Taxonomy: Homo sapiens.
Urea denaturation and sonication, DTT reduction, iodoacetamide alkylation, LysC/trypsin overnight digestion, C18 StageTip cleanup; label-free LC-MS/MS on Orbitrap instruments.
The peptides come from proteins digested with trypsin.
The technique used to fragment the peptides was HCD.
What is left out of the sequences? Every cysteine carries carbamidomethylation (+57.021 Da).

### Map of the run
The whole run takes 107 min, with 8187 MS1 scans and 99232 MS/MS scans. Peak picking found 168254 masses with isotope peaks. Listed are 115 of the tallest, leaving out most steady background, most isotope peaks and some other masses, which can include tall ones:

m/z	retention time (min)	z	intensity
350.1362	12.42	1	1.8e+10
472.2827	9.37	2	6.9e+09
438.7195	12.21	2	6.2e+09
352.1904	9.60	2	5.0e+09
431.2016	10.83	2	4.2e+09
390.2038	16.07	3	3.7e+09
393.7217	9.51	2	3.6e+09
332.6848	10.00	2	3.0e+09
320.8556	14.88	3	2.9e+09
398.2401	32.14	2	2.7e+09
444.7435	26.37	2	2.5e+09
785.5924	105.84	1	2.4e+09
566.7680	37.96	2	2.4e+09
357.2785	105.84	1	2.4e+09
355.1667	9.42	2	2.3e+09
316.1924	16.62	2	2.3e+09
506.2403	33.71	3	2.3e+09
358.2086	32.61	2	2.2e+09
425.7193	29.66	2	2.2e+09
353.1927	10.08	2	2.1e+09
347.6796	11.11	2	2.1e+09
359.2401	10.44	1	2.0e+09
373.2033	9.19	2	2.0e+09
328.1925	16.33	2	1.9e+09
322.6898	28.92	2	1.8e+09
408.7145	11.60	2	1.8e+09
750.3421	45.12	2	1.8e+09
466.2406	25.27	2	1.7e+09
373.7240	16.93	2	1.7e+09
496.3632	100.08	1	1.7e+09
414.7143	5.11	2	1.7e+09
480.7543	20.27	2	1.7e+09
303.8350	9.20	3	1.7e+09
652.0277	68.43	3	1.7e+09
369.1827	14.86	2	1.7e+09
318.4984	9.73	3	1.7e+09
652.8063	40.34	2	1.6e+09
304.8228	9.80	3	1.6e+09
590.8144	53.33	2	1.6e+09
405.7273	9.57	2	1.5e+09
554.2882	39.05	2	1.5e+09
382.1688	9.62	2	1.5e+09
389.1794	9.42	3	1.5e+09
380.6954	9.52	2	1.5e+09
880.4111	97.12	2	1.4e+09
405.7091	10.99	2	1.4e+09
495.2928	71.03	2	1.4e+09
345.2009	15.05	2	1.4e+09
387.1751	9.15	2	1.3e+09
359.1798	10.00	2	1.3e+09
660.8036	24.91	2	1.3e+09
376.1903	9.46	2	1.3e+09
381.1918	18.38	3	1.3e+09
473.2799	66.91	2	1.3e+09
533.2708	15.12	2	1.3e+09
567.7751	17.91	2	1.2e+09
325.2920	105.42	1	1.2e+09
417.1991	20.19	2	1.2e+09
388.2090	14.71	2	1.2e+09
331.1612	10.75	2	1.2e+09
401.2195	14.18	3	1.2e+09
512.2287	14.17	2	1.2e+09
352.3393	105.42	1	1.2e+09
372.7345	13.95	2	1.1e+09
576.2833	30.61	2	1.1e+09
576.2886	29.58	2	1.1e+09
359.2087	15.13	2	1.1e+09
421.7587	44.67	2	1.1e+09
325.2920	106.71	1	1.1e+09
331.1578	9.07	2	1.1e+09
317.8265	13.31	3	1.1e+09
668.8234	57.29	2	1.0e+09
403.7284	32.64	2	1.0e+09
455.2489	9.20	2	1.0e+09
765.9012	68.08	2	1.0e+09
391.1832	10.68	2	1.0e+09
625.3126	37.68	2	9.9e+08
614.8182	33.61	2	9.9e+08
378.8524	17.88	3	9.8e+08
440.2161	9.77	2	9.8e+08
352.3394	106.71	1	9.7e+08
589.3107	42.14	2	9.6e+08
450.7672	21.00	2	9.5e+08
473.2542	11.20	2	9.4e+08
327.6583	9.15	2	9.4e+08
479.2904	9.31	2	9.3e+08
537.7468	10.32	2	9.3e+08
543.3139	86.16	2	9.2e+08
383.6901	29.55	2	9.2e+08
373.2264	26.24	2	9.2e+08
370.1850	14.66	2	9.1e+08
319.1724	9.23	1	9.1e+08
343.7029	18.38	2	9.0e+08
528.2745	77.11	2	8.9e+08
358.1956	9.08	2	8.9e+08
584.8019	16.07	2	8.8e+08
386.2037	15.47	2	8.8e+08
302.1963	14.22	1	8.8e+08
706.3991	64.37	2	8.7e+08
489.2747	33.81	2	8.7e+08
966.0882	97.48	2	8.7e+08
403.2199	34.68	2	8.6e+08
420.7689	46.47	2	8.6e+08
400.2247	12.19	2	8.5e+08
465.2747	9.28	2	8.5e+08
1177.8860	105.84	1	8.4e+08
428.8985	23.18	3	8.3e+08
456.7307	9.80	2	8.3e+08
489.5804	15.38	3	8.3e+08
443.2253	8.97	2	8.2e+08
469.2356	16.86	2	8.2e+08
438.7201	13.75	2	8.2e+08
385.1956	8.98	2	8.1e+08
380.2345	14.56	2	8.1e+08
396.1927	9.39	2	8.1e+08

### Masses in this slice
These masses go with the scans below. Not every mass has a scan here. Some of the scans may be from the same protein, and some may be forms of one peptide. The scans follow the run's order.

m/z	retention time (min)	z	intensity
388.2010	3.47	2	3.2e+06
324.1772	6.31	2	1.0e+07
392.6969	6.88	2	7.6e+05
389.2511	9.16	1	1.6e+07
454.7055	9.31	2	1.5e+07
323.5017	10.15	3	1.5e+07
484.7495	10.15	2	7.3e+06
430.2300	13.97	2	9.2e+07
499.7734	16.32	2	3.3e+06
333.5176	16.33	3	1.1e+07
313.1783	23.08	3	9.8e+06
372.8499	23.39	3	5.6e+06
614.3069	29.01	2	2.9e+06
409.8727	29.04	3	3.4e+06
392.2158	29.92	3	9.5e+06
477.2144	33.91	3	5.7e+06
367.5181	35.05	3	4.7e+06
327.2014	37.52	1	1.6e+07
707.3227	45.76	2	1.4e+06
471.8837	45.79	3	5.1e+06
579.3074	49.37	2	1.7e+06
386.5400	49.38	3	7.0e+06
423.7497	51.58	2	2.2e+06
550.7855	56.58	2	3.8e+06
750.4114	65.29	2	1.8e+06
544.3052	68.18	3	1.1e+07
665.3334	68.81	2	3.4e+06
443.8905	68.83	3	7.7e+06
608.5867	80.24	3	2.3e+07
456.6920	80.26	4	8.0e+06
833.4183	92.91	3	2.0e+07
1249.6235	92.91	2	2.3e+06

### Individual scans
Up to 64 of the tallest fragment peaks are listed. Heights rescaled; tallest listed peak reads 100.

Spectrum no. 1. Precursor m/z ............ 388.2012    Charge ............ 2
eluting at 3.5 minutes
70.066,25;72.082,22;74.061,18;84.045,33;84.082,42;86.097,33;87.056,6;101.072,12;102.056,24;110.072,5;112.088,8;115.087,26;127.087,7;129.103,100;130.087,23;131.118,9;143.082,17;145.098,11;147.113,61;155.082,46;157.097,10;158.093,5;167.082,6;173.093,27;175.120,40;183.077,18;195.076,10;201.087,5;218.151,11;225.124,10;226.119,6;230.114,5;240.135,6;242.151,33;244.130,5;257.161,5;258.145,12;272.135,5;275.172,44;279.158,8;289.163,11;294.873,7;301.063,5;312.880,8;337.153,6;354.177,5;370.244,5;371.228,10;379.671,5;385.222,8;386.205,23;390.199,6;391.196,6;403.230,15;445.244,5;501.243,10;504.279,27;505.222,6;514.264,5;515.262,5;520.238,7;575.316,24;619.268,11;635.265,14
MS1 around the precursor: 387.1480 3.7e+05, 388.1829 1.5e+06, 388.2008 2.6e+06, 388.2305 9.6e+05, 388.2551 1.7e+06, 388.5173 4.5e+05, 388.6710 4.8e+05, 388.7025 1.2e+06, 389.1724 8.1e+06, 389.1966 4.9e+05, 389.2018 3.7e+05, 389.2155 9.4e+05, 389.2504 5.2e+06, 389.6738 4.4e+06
Best match: EAATQGAK (confidence 99%)
Protein: Omega-amidase NIT2 (NIT2, Q9NQR4)
Ion assignments: 74.06 immonium T, 84.05 immonium E-H2O, 84.08 immonium K-NH3, 101.07 immonium Q, 102.06 a1, 129.10 y1-H2O, 130.09 y1-NH3, 147.11 y1, 173.09 a2, 183.08 b2-H2O, 201.09 b2, 218.15 y2, 244.13 a3, 257.16 y3-H2O, 258.15 y3-NH3, 275.17 y3, 279.16 y6-H2O^2, 385.22 y4-H2O, 386.21 y4-NH3, 403.23 y4, 504.28 y5, 575.32 y6

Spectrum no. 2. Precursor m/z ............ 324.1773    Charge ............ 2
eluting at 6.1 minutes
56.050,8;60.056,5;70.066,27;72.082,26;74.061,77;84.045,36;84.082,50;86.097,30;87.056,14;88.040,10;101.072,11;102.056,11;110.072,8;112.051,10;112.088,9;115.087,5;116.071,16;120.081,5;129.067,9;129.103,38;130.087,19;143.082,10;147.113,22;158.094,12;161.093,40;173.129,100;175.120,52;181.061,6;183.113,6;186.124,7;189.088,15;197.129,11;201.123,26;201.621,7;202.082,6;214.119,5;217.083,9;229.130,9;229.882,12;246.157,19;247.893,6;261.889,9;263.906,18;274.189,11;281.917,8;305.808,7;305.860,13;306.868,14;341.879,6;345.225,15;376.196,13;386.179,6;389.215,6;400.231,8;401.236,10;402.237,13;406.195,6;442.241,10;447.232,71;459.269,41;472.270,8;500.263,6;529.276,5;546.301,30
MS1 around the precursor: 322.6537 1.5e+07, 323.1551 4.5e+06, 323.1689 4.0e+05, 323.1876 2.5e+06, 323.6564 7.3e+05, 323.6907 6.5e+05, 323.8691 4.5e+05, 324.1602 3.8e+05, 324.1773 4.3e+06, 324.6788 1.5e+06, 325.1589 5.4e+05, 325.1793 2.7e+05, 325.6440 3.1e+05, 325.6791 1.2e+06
Best match: TVASGGR (confidence 90%)
Protein: Unconventional myosin-Ig (MYO1G, B0I1T2)
Ion assignments: 72.08 immonium V, 74.06 a1, 112.09 immonium R-NH3, 158.09 y1-NH3, 173.13 a2, 175.12 y1, 183.11 b2-H2O, 201.12 b2, 202.08 int(SGG), 376.20 y4, 447.23 y5, 529.28 y6-NH3, 546.30 y6

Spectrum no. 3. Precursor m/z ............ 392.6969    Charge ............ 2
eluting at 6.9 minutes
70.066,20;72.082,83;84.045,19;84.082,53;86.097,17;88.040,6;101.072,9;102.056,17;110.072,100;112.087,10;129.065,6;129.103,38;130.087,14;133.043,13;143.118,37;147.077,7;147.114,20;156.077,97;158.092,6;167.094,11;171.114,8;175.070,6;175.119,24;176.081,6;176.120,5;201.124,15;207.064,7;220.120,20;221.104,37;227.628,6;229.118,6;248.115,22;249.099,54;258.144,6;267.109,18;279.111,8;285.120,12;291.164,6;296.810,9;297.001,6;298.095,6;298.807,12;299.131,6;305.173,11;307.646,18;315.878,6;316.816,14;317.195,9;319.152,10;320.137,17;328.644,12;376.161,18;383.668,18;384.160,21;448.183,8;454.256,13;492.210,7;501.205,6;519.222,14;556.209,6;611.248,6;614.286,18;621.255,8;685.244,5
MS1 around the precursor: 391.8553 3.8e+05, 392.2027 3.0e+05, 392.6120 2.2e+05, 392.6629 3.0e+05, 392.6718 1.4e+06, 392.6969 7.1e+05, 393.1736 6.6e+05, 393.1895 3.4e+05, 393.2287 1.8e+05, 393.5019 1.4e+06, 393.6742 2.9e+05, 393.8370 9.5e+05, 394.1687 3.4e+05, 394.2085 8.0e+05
Best match: AVCHAAR (confidence 95%)
Protein: Target of EGR1 protein 1 (TOE1, Q96GM8)
Ion assignments: 72.08 immonium V, 110.07 immonium H, 112.09 immonium R-NH3, 133.04 immonium C(cam), 143.12 a2, 158.09 y1-NH3, 171.11 b2, 175.12 y1, 176.12 y1 M+1, 227.63 y4^2, 299.13 y5-NH3^2, 307.65 y5^2, 317.20 y3, 454.26 y4, 614.29 y5

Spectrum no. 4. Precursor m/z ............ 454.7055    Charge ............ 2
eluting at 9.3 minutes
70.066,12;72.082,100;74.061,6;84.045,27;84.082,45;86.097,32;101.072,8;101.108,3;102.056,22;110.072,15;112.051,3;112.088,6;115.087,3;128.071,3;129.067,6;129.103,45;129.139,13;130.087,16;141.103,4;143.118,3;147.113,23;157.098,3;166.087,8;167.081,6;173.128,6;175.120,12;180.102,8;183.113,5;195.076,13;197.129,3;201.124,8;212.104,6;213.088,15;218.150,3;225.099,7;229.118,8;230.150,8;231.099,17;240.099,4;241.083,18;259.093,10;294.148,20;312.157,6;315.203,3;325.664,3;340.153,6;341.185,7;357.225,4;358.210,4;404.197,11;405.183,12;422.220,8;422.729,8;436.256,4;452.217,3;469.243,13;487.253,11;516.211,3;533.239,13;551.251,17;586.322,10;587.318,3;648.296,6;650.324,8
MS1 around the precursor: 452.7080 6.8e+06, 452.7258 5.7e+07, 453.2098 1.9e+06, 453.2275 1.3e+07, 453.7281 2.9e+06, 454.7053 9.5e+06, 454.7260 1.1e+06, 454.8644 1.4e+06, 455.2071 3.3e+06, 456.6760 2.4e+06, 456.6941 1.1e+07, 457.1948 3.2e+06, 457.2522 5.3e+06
Best match: EEVEQM(+15.99)K (confidence 90%)
Protein: Hsp70-binding protein 1 (HSPBP1, Q9NZL4)
Ion assignments: 72.08 immonium V, 84.05 immonium E-H2O, 84.08 immonium K-NH3, 101.07 immonium Q, 101.11 immonium K, 102.06 a1, 129.10 y1-H2O, 130.09 y1-NH3, 147.11 y1, 230.15 y2-CH4SO, 231.10 a2, 241.08 b2-H2O, 259.09 b2, 294.15 y2, 325.66 y5^2, 340.15 b3-H2O, 358.21 y3-CH4SO, 404.20 y3-H2O, 405.18 y3-NH3, 487.25 y4-CH4SO, 533.24 y4-H2O, 551.25 y4, 586.32 y5-CH4SO, 650.32 y5

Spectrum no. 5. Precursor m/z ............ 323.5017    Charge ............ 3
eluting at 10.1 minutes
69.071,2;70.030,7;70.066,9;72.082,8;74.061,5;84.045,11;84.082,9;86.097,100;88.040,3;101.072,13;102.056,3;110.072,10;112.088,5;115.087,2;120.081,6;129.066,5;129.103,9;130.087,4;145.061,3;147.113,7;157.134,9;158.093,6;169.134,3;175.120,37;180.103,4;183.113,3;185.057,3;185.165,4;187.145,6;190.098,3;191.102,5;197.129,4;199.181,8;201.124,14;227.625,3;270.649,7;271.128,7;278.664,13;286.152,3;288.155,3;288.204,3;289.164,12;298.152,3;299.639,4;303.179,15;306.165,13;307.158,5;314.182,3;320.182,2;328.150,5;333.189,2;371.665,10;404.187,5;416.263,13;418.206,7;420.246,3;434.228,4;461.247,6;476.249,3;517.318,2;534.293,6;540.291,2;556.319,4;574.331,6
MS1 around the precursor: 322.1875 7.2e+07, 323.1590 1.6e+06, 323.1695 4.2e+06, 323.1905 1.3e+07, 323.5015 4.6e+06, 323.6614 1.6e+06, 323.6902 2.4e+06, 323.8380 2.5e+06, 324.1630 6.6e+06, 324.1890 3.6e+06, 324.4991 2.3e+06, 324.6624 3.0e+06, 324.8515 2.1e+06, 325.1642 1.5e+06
Best match: LISGGHDNR (confidence 99%)
Protein: WD repeat-containing protein 43 (WDR43, Q15061)
Ion assignments: 86.10 immonium L/I, 88.04 immonium D, 110.07 immonium H, 112.09 immonium R-NH3, 145.06 int(SG), 158.09 y1-NH3, 175.12 y1, 183.11 int(IS-H2O), 199.18 a2, 201.12 int(IS), 271.13 y4^2, 289.16 y2, 299.64 y5^2, 328.15 y6^2, 371.67 y7^2, 404.19 y3

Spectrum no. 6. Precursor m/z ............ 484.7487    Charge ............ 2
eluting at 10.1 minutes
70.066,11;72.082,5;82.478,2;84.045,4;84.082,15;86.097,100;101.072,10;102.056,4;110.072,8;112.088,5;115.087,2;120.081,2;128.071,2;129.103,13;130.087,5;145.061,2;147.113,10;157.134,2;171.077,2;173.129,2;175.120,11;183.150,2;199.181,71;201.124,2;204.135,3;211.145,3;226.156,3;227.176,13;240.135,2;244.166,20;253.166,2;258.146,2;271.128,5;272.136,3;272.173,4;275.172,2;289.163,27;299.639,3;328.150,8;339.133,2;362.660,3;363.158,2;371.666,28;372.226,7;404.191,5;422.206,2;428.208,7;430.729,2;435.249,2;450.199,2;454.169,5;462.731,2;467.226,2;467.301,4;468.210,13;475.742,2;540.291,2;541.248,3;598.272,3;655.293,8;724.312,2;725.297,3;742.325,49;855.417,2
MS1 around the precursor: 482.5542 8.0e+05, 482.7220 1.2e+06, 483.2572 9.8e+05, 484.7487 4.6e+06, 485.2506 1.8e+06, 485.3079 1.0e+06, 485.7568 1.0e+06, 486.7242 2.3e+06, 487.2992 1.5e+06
Same neutral mass as scan 5, at another charge and at about the same time. Shared peaks include that scan's y1, y2, y3, y4^2, y5^2, y6^2 and y7^2.
Best match: LISGGHDNR (confidence 99%)
Protein: WD repeat-containing protein 43 (WDR43, Q15061)
Ion assignments: 86.10 immonium L/I, 110.07 immonium H, 112.09 immonium R-NH3, 145.06 int(SG), 173.13 int(IS-CO), 175.12 y1, 199.18 a2, 201.12 int(IS), 227.18 b2, 240.14 int(ISG-H2O), 258.15 int(ISG), 271.13 y4^2, 272.14 y2-NH3, 289.16 y2, 299.64 y5^2, 328.15 y6^2, 362.66 y7-H2O^2, 371.67 y7^2, 404.19 y3, 428.21 y8^2, 475.74 p-H2O^2, 541.25 y4, 598.27 y5, 655.29 y6, 724.31 y7-H2O, 725.30 y7-NH3, 742.33 y7, 855.42 y8

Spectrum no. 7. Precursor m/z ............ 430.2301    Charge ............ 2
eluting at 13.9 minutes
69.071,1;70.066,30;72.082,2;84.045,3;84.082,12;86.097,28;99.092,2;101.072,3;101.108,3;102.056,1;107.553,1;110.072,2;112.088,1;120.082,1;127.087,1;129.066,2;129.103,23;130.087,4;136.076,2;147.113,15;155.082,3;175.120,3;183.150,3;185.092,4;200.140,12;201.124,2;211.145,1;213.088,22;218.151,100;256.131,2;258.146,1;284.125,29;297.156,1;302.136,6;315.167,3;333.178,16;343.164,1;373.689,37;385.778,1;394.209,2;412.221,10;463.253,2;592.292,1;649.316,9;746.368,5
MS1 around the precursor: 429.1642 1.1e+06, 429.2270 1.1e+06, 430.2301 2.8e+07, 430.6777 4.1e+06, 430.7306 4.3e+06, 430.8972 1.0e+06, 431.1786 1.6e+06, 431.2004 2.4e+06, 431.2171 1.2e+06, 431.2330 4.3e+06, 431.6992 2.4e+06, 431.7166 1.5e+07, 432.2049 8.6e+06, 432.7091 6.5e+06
Best match: IPGESTQK (confidence 99%)
Protein: Omega-amidase NIT2 (NIT2, Q9NQR4)
Ion assignments: 70.07 immonium P, 84.05 immonium E-H2O, 84.08 immonium K-NH3, 86.10 immonium L/I, 101.07 immonium Q, 101.11 immonium K, 102.06 immonium E, 129.10 y1-H2O, 130.09 y1-NH3, 147.11 y1, 183.15 a2, 211.15 b2, 258.15 y2-NH3, 284.13 int(PGE), 373.69 y7^2, 463.25 y4, 592.29 y5, 649.32 y6, 746.37 y7

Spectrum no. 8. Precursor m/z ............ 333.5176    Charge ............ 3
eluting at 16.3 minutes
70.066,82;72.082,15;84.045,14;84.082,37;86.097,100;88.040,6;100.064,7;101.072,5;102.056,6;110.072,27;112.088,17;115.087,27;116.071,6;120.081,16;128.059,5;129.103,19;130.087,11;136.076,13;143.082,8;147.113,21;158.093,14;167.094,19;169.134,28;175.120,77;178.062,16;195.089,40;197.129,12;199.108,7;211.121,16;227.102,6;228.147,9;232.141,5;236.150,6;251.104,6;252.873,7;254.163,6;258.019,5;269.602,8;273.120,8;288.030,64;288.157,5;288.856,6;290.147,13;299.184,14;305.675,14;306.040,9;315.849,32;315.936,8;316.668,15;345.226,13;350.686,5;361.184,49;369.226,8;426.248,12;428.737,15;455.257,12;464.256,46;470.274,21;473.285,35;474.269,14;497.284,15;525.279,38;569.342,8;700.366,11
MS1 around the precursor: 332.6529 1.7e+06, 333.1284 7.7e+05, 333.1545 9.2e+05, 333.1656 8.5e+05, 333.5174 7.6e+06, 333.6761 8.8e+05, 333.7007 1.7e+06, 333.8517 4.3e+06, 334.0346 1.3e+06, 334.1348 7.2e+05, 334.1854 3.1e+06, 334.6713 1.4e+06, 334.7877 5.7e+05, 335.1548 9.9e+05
Best match: AARPEIADR (confidence 99%)
Protein: Target of EGR1 protein 1 (TOE1, Q96GM8)
Ion assignments: 70.07 immonium P, 84.05 immonium E-H2O, 86.10 immonium L/I, 88.04 immonium D, 102.06 immonium E, 112.09 immonium R-NH3, 115.09 a2, 143.08 b2, 158.09 y1-NH3, 175.12 y1, 199.11 int(PE-CO), 227.10 int(PE), 228.15 int(AR), 254.16 int(RP), 273.12 y2-NH3, 290.15 y2, 299.18 b3, 350.69 y6^2, 361.18 y3, 428.74 y7^2, 464.26 y8^2, 474.27 y4, 497.28 a5, 525.28 b5, 700.37 y6

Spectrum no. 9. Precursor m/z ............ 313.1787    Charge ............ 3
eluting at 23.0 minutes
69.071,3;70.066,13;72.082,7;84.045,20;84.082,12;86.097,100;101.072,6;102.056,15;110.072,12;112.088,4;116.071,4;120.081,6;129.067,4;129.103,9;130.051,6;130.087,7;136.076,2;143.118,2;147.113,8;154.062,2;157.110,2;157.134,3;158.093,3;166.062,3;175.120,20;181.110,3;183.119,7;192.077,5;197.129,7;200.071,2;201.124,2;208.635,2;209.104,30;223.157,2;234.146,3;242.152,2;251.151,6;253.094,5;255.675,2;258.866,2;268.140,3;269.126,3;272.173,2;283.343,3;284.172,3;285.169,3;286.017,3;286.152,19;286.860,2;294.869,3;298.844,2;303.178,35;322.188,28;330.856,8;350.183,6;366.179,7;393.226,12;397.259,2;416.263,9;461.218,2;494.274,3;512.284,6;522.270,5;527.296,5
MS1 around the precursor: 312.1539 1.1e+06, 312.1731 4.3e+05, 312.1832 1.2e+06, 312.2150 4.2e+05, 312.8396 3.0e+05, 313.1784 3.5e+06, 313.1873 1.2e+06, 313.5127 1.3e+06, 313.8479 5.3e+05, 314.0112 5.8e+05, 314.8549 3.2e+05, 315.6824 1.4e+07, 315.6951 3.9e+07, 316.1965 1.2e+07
Best match: AHLAELQR (confidence 99%)
Protein: Unconventional myosin-Ig (MYO1G, B0I1T2)
Ion assignments: 84.05 immonium E-H2O, 86.10 immonium L/I, 101.07 immonium Q, 102.06 immonium E, 110.07 immonium H, 112.09 immonium R-NH3, 157.11 y1-H2O, 158.09 y1-NH3, 175.12 y1, 181.11 a2, 208.64 y3^2, 209.10 b2, 223.16 int(HL-CO), 242.15 int(LQ), 251.15 int(HL), 285.17 y2-H2O, 286.15 y2-NH3, 303.18 y2, 322.19 b3, 393.23 b4, 416.26 y3, 494.27 a5, 522.27 b5, 527.30 y4-H2O

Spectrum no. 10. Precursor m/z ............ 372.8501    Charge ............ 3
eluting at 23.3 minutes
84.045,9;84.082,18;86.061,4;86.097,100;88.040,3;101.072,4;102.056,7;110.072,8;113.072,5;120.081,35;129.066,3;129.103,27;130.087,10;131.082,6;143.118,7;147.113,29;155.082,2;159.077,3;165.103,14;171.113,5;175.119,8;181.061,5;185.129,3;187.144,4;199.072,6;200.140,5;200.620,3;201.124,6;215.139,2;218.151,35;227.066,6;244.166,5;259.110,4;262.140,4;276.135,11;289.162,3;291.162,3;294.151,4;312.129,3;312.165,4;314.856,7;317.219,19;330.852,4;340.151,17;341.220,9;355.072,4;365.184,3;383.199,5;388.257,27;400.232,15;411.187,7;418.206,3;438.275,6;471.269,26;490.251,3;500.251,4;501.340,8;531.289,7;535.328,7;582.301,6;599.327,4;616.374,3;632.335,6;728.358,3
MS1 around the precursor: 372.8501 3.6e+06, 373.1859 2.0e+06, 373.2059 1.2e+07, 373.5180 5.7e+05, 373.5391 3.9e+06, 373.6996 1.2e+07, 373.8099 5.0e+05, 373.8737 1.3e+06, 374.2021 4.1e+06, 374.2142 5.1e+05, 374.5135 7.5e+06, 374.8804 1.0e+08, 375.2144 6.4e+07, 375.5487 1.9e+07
Best match: LGAM(+15.99)DIDTHK (confidence 90%)
Protein: WD repeat-containing protein 43 (WDR43, Q15061)
Ion assignments: 84.08 immonium K-NH3, 86.10 immonium L/I, 88.04 immonium D, 110.07 immonium H, 129.10 y1-H2O, 130.09 y1-NH3, 143.12 a2, 147.11 y1, 171.11 b2, 500.25 y4, 728.36 y6

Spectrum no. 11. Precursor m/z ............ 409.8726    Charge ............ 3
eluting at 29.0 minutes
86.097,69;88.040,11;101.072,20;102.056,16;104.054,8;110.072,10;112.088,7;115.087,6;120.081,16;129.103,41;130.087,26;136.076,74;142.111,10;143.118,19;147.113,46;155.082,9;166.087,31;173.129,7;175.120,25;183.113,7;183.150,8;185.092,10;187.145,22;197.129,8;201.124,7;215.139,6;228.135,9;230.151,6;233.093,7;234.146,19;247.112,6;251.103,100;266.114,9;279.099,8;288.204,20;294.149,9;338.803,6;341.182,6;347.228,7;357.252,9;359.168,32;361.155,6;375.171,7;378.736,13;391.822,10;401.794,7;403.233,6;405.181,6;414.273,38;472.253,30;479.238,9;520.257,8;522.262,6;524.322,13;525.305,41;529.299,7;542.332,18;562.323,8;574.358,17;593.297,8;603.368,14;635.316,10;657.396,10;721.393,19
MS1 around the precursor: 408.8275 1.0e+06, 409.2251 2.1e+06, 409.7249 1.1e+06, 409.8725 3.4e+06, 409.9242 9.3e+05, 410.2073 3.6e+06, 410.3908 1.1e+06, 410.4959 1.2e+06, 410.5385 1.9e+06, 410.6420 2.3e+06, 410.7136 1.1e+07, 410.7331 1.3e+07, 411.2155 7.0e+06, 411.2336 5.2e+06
Best match: RSDLYAVEM(+15.99)K (confidence 99%)
Protein: Omega-amidase NIT2 (NIT2, Q9NQR4)
Ion assignments: 86.10 immonium L/I, 88.04 immonium D, 102.06 immonium E, 104.05 immonium M, 112.09 immonium R-NH3, 129.10 y1-H2O, 130.09 y1-NH3, 136.08 immonium Y, 147.11 y1, 230.15 y2-CH4SO, 294.15 y2, 359.17 b3, 405.18 y3-H2O, 472.25 b4, 522.26 y4, 529.30 y5-CH4SO, 593.30 y5, 635.32 b5
Probably co-isolated: VM(+15.99)NLISK [z=2] - 234.15 y2, 247.11 b2, 347.23 y3, 361.16 b3, 574.36 y5, 721.39 y6

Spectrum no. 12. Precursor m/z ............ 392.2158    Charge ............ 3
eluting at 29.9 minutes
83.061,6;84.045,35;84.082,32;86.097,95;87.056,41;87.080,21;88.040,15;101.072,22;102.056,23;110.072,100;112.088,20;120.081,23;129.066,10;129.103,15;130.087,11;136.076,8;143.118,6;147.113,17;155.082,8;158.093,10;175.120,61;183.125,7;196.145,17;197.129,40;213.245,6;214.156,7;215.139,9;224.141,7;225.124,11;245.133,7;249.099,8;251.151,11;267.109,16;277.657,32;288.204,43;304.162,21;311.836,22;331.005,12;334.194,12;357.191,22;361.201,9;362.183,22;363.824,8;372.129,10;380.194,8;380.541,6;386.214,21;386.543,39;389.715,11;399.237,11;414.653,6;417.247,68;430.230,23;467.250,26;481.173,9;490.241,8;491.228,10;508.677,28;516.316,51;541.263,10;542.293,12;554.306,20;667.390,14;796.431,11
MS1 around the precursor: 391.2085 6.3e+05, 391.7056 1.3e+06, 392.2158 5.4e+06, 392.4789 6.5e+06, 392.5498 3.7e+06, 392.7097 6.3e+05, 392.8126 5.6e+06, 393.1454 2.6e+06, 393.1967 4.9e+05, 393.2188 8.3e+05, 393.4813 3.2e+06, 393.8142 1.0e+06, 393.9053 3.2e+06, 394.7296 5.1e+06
Best match: QLHELHLER (confidence 99%)
Protein: Unconventional myosin-Ig (MYO1G, B0I1T2)
Ion assignments: 84.05 immonium E-H2O, 86.10 immonium L/I, 101.07 a1, 102.06 immonium E, 110.07 immonium H, 112.09 immonium R-NH3, 158.09 y1-NH3, 175.12 y1, 214.16 a2, 224.14 b2-H2O, 225.12 b2-NH3, 249.10 int(HE-H2O), 251.15 int(LH), 267.11 int(HE), 277.66 y4^2, 304.16 y2, 311.84 y7^3, 361.20 b3-H2O, 362.18 b3-NH3, 380.19 int(LHE), 386.21 p-H2O^3, 386.54 p-NH3^3, 389.72 y6-H2O^2, 399.24 y3-H2O, 417.25 y3, 467.25 y7^2, 490.24 b4-H2O, 491.23 b4-NH3, 554.31 y4, 667.39 y5, 796.43 y6

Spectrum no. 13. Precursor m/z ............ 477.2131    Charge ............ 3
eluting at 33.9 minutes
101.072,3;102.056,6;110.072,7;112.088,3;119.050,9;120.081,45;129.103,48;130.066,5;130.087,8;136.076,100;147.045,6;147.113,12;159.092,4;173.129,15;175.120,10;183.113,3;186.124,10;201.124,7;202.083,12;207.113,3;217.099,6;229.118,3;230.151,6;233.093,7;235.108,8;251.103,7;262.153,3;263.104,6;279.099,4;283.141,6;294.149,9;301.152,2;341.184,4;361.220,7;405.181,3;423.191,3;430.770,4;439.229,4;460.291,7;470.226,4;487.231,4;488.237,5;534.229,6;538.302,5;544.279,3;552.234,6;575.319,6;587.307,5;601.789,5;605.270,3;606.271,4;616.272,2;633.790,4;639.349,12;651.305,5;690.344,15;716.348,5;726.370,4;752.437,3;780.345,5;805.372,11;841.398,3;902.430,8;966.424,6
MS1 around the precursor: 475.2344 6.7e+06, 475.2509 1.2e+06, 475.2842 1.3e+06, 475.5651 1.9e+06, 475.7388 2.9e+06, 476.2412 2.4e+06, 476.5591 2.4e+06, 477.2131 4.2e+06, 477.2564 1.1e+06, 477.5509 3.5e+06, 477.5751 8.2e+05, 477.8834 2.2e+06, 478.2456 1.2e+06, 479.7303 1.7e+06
Best match: YDGKWEVEEM(+15.99)K (confidence 99%)
Protein: Calnexin (CANX, P27824)
Ion assignments: 102.06 immonium E, 129.10 y1-H2O, 130.09 y1-NH3, 136.08 immonium Y, 147.11 y1, 159.09 immonium W, 230.15 y2-CH4SO, 251.10 a2, 279.10 b2, 294.15 y2, 301.15 int(DGK), 405.18 y3-H2O, 423.19 y3, 487.23 int(DGKW), 488.24 y4-CH4SO, 534.23 y4-H2O, 552.23 y4, 587.31 y5-CH4SO, 601.79 y10-CH4SO^2, 633.79 y10^2, 651.31 y5, 716.35 y6-CH4SO, 780.35 y6, 902.43 y7-CH4SO, 966.42 y7

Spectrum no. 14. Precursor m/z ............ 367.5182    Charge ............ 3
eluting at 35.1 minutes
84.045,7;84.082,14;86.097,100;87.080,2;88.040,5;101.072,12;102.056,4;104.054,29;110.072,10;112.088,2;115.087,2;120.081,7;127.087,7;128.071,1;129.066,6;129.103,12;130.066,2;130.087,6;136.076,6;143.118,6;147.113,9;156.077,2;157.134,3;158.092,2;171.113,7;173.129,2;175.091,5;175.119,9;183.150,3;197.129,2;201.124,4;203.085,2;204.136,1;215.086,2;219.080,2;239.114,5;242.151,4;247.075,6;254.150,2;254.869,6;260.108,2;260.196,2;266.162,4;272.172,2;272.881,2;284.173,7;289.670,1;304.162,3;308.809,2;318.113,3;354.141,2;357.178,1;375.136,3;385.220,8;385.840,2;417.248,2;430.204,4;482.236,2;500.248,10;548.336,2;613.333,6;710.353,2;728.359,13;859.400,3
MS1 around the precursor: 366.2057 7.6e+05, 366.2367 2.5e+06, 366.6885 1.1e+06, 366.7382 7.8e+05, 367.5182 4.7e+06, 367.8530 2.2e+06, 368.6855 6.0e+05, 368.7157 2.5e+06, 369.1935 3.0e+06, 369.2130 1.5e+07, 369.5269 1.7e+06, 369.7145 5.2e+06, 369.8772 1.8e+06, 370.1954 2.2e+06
Relative to scan 10, the neutral mass is about 16.00 Da lighter. The peaks in common include scan 10's b2, y1, y4 and y6.
Best match: LGAMDIDTHK (confidence 99%)
Protein: WD repeat-containing protein 43 (WDR43, Q15061)
Ion assignments: 84.08 immonium K-NH3, 86.10 immonium L/I, 88.04 immonium D, 101.07 int(GA-CO), 104.05 immonium M, 110.07 immonium H, 129.07 int(GA), 129.10 y1-H2O, 130.09 y1-NH3, 143.12 a2, 147.11 y1, 171.11 b2, 175.09 int(AM-CO), 203.09 int(AM), 219.08 int(MD-CO), 239.11 int(TH), 242.15 b3, 247.08 int(MD), 260.11 int(GAM), 266.16 y2-H2O, 284.17 y2, 318.11 int(AMD), 354.14 int(DTH), 375.14 int(GAMD), 385.22 y3, 430.20 y7^2, 482.24 y4-H2O, 500.25 y4, 613.33 y5, 710.35 y6-H2O, 728.36 y6, 859.40 y7

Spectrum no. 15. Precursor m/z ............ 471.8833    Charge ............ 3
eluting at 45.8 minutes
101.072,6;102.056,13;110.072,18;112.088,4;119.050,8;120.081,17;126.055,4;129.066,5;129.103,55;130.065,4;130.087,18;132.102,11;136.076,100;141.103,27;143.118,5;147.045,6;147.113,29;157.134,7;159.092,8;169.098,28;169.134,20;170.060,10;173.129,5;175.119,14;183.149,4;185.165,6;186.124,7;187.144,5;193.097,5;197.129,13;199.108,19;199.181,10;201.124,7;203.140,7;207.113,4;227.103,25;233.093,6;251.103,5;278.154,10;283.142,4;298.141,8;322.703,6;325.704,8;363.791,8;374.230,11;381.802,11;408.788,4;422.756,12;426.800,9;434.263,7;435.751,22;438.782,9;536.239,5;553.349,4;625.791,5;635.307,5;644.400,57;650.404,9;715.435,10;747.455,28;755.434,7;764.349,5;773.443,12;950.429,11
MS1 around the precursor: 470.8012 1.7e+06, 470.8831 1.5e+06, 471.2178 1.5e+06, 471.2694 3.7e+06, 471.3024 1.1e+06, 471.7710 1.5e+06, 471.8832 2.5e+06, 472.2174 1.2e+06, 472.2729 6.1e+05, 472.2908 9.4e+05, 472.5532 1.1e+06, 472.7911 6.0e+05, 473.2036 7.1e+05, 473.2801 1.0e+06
Against scan 13, this peptide measures about 15.99 Da lighter. The peaks in common include that scan's y1. Moved by the same mass: scan 13's y2 to 278.15, y4 to 536.24, y5 to 635.31, y6 to 764.35, y7 to 950.43.
Best match: YDGKWEVEEMK (confidence 99%)
Protein: Calnexin (CANX, P27824)
Ion assignments: 102.06 immonium E, 129.10 y1-H2O, 130.09 y1-NH3, 136.08 immonium Y, 147.11 y1, 159.09 immonium W, 251.10 a2, 278.15 y2, 536.24 y4, 625.79 y10^2, 635.31 y5, 764.35 y6, 950.43 y7
Probably co-isolated: APEPLSSLK [z=2] - 169.10 b2, 298.14 b3, 434.26 y4, 644.40 y6, 773.44 y7

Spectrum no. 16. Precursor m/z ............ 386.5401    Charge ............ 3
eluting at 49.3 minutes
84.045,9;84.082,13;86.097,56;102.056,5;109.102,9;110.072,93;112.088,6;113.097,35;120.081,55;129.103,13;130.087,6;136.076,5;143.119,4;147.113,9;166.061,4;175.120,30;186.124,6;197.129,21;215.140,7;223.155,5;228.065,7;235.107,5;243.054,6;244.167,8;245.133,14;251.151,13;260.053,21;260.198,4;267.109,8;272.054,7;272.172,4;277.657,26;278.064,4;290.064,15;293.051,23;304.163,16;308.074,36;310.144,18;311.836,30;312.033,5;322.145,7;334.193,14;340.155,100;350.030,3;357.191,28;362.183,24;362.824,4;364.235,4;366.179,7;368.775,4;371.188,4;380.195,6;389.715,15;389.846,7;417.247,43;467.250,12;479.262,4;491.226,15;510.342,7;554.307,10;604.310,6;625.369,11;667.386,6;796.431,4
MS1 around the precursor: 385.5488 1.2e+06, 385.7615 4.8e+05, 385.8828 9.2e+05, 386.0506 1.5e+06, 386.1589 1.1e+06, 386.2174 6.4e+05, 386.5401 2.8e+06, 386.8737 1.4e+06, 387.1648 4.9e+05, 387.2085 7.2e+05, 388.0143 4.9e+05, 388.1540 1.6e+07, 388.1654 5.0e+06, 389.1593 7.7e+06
Against scan 12, the neutral mass is about 17.03 Da lighter. The peaks in common include scan 12's y2, y3, y4, y4^2, y5, y6, y7^2 and y7^3.
Best match: (-17.03)-QLHELHLER (confidence 99%)
Protein: Unconventional myosin-Ig (MYO1G, B0I1T2)
Ion assignments: 84.05 a1, 86.10 immonium L/I, 102.06 immonium E, 110.07 immonium H, 112.09 immonium R-NH3, 175.12 y1, 197.13 a2, 223.16 int(LH-CO), 251.15 int(LH), 267.11 int(HE), 277.66 y4^2, 304.16 y2, 311.84 y7^3, 362.18 b3, 364.24 int(LHL), 371.19 b6^2, 380.20 int(LHE), 389.72 y6-H2O^2, 417.25 y3, 467.25 y7^2, 491.23 b4, 554.31 y4, 604.31 b5, 667.39 y5, 796.43 y6

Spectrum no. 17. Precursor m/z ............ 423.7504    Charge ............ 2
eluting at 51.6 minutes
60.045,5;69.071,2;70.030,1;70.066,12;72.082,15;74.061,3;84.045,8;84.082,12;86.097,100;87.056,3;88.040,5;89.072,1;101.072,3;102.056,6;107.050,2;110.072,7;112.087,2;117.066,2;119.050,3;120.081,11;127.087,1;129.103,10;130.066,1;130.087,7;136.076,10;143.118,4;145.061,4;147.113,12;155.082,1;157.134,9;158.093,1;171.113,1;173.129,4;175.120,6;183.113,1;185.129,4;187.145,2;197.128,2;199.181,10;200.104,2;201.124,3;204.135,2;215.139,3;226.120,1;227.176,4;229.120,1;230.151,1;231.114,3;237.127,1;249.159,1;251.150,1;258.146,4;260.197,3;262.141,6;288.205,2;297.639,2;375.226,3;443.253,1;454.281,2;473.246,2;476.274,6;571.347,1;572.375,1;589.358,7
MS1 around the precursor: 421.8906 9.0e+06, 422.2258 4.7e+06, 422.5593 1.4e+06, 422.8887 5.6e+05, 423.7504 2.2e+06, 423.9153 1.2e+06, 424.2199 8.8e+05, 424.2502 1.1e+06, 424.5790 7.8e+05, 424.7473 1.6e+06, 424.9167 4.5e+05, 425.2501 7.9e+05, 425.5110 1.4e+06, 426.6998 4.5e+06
Best match: SGILTLDK (confidence 99%)
Protein: Protein strawberry notch homolog 1 (SBNO1, A3KN83)
Ion assignments: 60.05 a1, 74.06 immonium T, 84.08 immonium K-NH3, 86.10 immonium L/I, 88.04 immonium D, 117.07 a2, 129.10 y1-H2O, 130.09 y1-NH3, 143.12 int(GI-CO), 145.06 b2, 147.11 y1, 171.11 int(GI), 187.15 int(LT-CO), 197.13 int(LT-H2O), 199.18 int(IL-CO), 201.12 int(LD-CO), 215.14 int(LT), 227.18 int(IL), 229.12 int(LD), 230.15 a3, 258.15 b3, 262.14 y2, 375.23 y3, 443.25 int(LTLD), 476.27 y4, 571.35 y5-H2O, 589.36 y5

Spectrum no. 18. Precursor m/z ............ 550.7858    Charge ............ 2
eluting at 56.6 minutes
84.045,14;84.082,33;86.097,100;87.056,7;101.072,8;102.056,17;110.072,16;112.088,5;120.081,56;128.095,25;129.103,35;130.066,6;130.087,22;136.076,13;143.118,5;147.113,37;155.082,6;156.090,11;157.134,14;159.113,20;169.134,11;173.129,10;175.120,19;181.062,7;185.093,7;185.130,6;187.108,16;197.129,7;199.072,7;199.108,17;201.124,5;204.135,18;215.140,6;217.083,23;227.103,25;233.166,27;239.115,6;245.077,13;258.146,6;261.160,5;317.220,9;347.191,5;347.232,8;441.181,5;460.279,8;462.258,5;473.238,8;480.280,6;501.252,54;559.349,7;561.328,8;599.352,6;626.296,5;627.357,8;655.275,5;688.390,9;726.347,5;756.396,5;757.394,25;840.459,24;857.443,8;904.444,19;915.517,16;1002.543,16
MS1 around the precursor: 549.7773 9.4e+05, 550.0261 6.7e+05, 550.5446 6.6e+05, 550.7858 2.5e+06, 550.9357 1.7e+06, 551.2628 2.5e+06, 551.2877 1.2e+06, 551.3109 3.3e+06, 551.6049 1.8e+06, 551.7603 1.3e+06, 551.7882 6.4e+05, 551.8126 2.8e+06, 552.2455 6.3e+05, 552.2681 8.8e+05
Best match: no peptide assigned
Seems to contain ions of: VSGGLEVLAEK [z=2] - 147.11 y1, 187.11 b2, 347.19 y3, 460.28 y4, 559.35 y5, 688.39 y6, 915.52 y9, 1002.54 y10

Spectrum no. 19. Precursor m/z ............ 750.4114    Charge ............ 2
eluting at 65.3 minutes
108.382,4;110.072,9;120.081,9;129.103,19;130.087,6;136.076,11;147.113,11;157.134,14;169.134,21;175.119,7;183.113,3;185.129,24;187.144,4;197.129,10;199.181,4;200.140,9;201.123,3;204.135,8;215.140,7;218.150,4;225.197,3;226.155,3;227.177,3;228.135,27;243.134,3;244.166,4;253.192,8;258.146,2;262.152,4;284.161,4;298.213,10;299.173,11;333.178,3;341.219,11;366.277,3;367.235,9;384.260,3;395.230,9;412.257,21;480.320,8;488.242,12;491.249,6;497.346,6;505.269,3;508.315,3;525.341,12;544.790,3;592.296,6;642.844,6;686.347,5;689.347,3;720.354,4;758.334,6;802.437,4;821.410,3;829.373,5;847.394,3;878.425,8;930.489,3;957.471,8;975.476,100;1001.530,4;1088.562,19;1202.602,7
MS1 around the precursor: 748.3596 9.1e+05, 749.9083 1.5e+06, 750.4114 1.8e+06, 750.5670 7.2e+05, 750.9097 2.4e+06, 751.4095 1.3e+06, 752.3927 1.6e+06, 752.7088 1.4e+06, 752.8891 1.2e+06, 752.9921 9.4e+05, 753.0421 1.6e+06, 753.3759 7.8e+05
Best match: ALLNLPGTQTSGEAK (confidence 90%)
Protein: Target of EGR1 protein 1 (TOE1, Q96GM8)
Ion assignments: 129.10 y1-H2O, 130.09 y1-NH3, 147.11 y1, 157.13 a2, 185.13 b2, 199.18 int(LL-CO), 200.14 y2-H2O, 201.12 y2-NH3, 218.15 y2, 227.18 int(LL), 228.14 int(LN), 298.21 b3, 341.22 int(LLN), 384.26 a4, 395.23 b4-NH3, 412.26 b4, 488.24 y10^2, 491.25 y5, 497.35 a5, 508.32 b5-NH3, 525.34 b5, 544.79 y11^2, 592.30 y6, 720.35 y7, 821.41 y8, 878.43 y9, 957.47 y10-H2O, 975.48 y10, 1088.56 y11, 1202.60 y12

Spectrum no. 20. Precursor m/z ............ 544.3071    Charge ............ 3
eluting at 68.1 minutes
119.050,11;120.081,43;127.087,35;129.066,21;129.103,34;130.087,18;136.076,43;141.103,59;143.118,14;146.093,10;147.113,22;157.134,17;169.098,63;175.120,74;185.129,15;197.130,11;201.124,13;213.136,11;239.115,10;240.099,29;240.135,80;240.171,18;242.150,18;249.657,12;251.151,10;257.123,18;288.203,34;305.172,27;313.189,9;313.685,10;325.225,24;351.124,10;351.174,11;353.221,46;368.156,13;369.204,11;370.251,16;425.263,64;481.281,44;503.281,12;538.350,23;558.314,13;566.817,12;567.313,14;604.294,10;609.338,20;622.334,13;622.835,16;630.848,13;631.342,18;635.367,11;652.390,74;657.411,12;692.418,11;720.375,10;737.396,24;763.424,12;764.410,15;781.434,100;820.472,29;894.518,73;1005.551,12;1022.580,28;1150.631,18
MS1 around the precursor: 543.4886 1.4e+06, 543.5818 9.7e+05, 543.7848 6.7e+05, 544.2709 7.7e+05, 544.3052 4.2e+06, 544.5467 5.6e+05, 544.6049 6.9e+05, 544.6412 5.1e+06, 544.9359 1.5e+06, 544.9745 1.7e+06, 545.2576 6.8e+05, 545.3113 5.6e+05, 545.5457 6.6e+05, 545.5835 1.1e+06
Best match: PAALQQQLENIHLR (confidence 99%)
Protein: COMM domain-containing protein 10 (COMMD10, Q9Y6G5)
Ion assignments: 141.10 a2, 157.13 int(AL-CO), 169.10 b2, 175.12 y1, 185.13 int(AL), 213.14 y3^2, 240.14 b3, 242.15 int(LQ), 251.15 int(IH), 257.12 int(QQ), 288.20 y2, 313.19 int(ALQ), 325.23 a4, 353.22 b4, 425.26 y3, 481.28 b5, 503.28 y8-NH3^2, 538.35 y4, 566.82 y9-H2O^2, 567.31 y9-NH3^2, 609.34 b6, 630.85 y10-H2O^2, 631.34 y10-NH3^2, 635.37 y5-NH3, 652.39 y5, 720.38 b7-NH3, 737.40 b7, 763.42 y6-H2O, 764.41 y6-NH3, 781.43 y6, 894.52 y7, 1005.55 y8-NH3, 1022.58 y8, 1150.63 y9

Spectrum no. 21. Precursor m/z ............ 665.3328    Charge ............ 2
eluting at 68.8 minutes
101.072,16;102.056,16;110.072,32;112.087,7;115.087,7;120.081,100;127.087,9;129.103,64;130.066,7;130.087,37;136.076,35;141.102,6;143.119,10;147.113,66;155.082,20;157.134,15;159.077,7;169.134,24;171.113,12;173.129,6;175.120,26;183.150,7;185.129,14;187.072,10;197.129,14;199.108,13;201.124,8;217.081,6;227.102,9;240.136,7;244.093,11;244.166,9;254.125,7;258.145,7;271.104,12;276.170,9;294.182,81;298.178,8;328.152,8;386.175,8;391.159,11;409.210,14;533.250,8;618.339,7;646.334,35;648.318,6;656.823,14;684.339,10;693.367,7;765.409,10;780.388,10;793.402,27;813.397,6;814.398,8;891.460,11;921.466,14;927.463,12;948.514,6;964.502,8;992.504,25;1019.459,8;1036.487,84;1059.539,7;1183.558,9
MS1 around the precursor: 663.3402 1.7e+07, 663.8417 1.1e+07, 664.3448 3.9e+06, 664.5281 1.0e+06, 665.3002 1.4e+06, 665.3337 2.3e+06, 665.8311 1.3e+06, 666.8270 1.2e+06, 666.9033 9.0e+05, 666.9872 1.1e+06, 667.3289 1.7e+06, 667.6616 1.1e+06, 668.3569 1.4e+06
Best match: NRDFLFQDFK (confidence 99%)
Protein: Unconventional myosin-Ig (MYO1G, B0I1T2)
Ion assignments: 101.07 immonium Q, 112.09 immonium R-NH3, 120.08 immonium F, 129.10 y1-H2O, 130.09 y1-NH3, 147.11 y1, 244.09 int(QD), 254.13 b2-NH3, 276.17 y2-H2O, 294.18 y2, 409.21 y3, 533.25 b4, 618.34 a5, 646.33 b5, 656.82 p-NH3^2, 684.34 y5, 765.41 a6, 780.39 y6-NH3, 793.40 b6, 921.47 b7, 927.46 y7-NH3, 1019.46 b8-NH3, 1036.49 b8, 1183.56 b9

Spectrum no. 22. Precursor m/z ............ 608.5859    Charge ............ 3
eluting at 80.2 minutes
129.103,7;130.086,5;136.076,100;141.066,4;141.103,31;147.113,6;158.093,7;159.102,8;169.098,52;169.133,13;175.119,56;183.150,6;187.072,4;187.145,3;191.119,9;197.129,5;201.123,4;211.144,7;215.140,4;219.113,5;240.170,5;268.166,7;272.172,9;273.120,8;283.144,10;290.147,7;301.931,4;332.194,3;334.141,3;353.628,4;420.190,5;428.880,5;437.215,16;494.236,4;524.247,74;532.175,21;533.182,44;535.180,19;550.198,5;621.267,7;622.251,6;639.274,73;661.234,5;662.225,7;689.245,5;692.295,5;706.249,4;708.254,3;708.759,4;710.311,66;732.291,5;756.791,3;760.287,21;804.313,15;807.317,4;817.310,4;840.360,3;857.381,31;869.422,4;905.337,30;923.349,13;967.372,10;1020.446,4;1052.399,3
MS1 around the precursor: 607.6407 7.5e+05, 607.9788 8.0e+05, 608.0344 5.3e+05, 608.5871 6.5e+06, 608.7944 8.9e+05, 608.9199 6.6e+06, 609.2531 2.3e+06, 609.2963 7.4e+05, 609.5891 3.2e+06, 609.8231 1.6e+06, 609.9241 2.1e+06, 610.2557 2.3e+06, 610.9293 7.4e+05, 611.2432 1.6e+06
Best match: APVPTGEVYFADSFDR with an iron(III) ion in place of three protons (+52.911 Da); the site is not settled (confidence 90%)
Protein: Calnexin (CANX, P27824)
Ion assignments: 136.08 immonium Y, 141.10 a2, 158.09 y1-NH3, 169.10 b2, 169.13 int(PV-CO), 175.12 y1, 187.07 int(AD), 197.13 int(PV), 219.11 y3^2, 240.17 a3, 268.17 b3, 273.12 y2-NH3, 290.15 y2, 334.14 int(FAD), 420.19 y3-NH3, 437.22 y3, 524.25 y4, 621.27 y5-H2O, 622.25 y5-NH3, 639.27 y5, 692.30 y6-H2O, 710.31 y6, 804.31 b8, 840.36 y7-NH3, 857.38 y7, 967.37 b9, 1020.45 y8

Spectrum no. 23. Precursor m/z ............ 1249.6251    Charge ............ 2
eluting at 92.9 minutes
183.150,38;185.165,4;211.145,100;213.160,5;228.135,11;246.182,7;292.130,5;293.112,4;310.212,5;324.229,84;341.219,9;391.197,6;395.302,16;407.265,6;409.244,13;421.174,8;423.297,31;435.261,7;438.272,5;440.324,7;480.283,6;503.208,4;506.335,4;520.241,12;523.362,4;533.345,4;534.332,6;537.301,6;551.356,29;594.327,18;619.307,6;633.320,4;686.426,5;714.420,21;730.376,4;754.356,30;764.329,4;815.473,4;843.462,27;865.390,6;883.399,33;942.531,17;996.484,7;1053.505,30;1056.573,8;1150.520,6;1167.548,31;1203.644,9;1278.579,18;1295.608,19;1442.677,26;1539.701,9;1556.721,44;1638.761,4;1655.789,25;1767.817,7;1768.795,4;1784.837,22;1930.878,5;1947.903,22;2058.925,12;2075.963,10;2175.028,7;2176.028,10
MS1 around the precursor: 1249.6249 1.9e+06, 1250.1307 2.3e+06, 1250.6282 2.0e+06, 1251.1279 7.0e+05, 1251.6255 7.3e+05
Best match: PLIVQYEVNFQNGIECGGAYVK (confidence 99%)
Protein: Calnexin (CANX, P27824)
Ion assignments: 183.15 a2, 185.17 int(IV-CO), 211.15 b2, 213.16 int(IV), 228.14 int(VQ), 246.18 y2, 292.13 int(QY), 293.11 int(YE), 324.23 b3, 341.22 int(IVQ), 391.20 int(VQY), 395.30 a4, 409.24 y3, 421.17 int(QYE), 423.30 b4, 480.28 y4, 520.24 int(VQYE), 523.36 a5, 533.35 b5-H2O, 534.33 b5-NH3, 537.30 y5, 551.36 b5, 594.33 y6, 686.43 a6, 714.42 b6, 754.36 y7, 815.47 a7, 843.46 b7, 865.39 y8-H2O, 883.40 y8, 942.53 b8, 996.48 y9, 1053.51 y10, 1056.57 b9, 1150.52 y11-NH3, 1167.55 y11, 1203.64 b10, 1278.58 y12-NH3, 1295.61 y12, 1442.68 y13, 1539.70 y14-NH3, 1556.72 y14, 1638.76 y15-NH3, 1655.79 y15, 1767.82 y16-NH3, 1784.84 y16, 1930.88 y17-NH3, 1947.90 y17, 2058.93 y18-NH3, 2075.96 y18, 2175.03 y19, 2176.03 y19 M+1

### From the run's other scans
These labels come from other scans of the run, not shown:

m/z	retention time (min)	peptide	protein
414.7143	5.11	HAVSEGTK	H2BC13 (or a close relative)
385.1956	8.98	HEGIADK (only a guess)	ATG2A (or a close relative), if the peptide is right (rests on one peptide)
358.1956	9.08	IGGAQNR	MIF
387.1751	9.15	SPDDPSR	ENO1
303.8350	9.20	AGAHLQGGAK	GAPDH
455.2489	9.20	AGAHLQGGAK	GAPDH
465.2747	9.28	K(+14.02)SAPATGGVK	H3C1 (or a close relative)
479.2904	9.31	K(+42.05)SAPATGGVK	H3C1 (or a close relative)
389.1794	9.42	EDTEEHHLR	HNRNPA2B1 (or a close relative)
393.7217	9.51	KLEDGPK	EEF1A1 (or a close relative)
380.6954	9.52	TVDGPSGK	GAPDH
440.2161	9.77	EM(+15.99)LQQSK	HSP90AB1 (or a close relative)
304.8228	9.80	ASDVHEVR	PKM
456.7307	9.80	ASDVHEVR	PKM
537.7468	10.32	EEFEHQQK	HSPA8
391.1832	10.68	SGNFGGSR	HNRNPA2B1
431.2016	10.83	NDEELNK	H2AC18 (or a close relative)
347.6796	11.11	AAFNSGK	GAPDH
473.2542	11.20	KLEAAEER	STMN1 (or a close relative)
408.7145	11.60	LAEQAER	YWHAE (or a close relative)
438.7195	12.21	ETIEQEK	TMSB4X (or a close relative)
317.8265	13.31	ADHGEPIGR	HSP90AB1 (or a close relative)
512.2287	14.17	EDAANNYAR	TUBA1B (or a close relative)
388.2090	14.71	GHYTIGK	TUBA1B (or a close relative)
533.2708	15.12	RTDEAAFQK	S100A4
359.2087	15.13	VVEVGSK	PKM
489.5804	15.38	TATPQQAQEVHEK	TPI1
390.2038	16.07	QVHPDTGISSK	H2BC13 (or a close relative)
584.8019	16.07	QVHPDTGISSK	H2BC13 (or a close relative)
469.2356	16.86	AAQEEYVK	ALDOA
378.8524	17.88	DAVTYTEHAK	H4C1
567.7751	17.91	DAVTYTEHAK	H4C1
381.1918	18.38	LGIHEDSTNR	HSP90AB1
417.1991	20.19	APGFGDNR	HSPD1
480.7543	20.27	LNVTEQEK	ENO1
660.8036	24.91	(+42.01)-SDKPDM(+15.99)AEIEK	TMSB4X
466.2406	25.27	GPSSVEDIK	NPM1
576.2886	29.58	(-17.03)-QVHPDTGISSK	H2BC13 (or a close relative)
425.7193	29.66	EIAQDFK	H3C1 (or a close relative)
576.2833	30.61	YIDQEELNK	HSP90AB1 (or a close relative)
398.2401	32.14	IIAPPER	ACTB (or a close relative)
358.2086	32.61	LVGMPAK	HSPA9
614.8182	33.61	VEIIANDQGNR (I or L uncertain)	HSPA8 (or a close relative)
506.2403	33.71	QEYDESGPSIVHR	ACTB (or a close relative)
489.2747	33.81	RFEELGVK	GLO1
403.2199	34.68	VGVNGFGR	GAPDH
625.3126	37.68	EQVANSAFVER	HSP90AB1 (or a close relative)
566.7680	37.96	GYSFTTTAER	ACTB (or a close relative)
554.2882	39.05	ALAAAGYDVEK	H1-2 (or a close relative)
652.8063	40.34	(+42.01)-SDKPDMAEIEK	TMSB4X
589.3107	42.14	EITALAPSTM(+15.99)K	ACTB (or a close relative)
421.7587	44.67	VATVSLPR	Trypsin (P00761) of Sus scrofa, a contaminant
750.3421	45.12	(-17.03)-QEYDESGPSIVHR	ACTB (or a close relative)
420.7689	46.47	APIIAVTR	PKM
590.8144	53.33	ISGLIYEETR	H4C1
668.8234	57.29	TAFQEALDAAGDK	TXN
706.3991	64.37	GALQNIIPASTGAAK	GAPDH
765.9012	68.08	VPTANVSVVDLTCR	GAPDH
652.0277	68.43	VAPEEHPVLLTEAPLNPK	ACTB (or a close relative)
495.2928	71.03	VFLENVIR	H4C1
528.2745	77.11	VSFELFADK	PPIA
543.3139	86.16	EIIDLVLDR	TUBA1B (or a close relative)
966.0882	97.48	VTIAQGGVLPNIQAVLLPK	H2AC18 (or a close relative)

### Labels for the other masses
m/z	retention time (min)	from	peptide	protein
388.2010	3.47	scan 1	EAATQGAK	NIT2
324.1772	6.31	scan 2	TVASGGR	MYO1G
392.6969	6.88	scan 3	AVCHAAR	TOE1
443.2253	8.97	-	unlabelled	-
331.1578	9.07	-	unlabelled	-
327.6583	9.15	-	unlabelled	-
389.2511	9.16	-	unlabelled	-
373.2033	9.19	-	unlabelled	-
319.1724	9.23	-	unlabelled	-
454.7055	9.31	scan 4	EEVEQM(+15.99)K	HSPBP1
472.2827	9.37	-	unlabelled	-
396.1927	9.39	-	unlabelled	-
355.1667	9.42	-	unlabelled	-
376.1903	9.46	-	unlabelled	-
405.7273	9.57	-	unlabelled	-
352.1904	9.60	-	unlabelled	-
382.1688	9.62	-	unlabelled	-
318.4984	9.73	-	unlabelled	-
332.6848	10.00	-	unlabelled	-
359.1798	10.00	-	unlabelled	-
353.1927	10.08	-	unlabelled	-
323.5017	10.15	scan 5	LISGGHDNR	WDR43
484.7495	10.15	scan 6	LISGGHDNR	WDR43
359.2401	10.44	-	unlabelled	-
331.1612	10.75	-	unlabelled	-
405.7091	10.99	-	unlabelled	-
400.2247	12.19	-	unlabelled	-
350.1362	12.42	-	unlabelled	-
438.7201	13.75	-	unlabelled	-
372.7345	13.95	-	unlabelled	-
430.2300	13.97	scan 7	IPGESTQK	NIT2
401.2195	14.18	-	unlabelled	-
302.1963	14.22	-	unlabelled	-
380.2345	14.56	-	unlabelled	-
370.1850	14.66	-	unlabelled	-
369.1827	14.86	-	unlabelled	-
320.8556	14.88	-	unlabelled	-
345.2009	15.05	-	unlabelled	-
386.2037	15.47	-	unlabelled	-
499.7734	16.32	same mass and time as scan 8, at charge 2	AARPEIADR	TOE1
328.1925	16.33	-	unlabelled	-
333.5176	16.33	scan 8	AARPEIADR	TOE1
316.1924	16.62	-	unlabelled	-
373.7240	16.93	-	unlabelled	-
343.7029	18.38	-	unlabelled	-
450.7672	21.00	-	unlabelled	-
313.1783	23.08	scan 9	AHLAELQR	MYO1G
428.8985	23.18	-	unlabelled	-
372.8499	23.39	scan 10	LGAM(+15.99)DIDTHK	WDR43
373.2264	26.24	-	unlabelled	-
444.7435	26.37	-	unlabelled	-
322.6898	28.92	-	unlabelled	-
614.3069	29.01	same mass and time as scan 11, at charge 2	RSDLYAVEM(+15.99)K	NIT2
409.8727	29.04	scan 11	RSDLYAVEM(+15.99)K	NIT2
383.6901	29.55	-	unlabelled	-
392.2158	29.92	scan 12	QLHELHLER	MYO1G
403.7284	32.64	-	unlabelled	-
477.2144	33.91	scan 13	YDGKWEVEEM(+15.99)K	CANX
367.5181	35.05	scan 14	LGAMDIDTHK	WDR43
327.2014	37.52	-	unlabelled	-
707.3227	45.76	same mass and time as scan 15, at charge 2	YDGKWEVEEMK	CANX
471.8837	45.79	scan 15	YDGKWEVEEMK	CANX
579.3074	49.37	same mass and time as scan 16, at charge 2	(-17.03)-QLHELHLER	MYO1G
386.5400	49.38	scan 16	(-17.03)-QLHELHLER	MYO1G
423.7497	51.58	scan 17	SGILTLDK	SBNO1
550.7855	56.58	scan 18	unlabelled	-
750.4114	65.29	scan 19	ALLNLPGTQTSGEAK	TOE1
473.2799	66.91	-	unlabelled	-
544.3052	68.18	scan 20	PAALQQQLENIHLR	COMMD10
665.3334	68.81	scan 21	NRDFLFQDFK	MYO1G
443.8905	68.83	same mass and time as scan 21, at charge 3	NRDFLFQDFK	MYO1G
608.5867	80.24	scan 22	APVPTGEVYFADSFDR plus an iron(III) ion in place of three protons (+52.911 Da), site not determined	CANX
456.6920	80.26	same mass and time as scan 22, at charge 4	APVPTGEVYFADSFDR and an iron(III) ion in place of three protons (+52.911 Da), position not fixed by the fragments	CANX
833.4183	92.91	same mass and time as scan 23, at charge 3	PLIVQYEVNFQNGIECGGAYVK	CANX
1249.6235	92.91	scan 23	PLIVQYEVNFQNGIECGGAYVK	CANX
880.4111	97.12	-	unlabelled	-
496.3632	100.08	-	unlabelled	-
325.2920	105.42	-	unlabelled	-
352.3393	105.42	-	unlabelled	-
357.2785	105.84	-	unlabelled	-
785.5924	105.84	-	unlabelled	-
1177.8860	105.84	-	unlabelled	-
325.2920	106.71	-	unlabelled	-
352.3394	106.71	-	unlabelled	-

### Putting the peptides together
- Scans 1, 7 and 11: 3 peptides of Omega-amidase NIT2 (NIT2, Q9NQR4). These scans cover residues 30-37, 61-68 and 265-274 of its 276 residues.
- Scans 2, 9, 12, 16 and 21: 4 peptides of Unconventional myosin-Ig (MYO1G, B0I1T2). These scans cover residues 215-223, 330-336, 535-544 and 750-757 of its 1018 residues.
- Scans 3, 8 and 19: 3 peptides of Target of EGR1 protein 1 (TOE1, Q96GM8). These scans cover residues 87-93, 348-362 and 409-417 of its 510 residues.
- Scans 5, 6, 10 and 14: 2 peptides of WD repeat-containing protein 43 (WDR43, Q15061). These scans cover residues 120-128 and 442-451 of its 677 residues.
- Scans 13, 15, 22 and 23: 3 peptides of Calnexin (CANX, P27824). These scans cover residues 62-77, 100-110 and 145-166 of its 592 residues.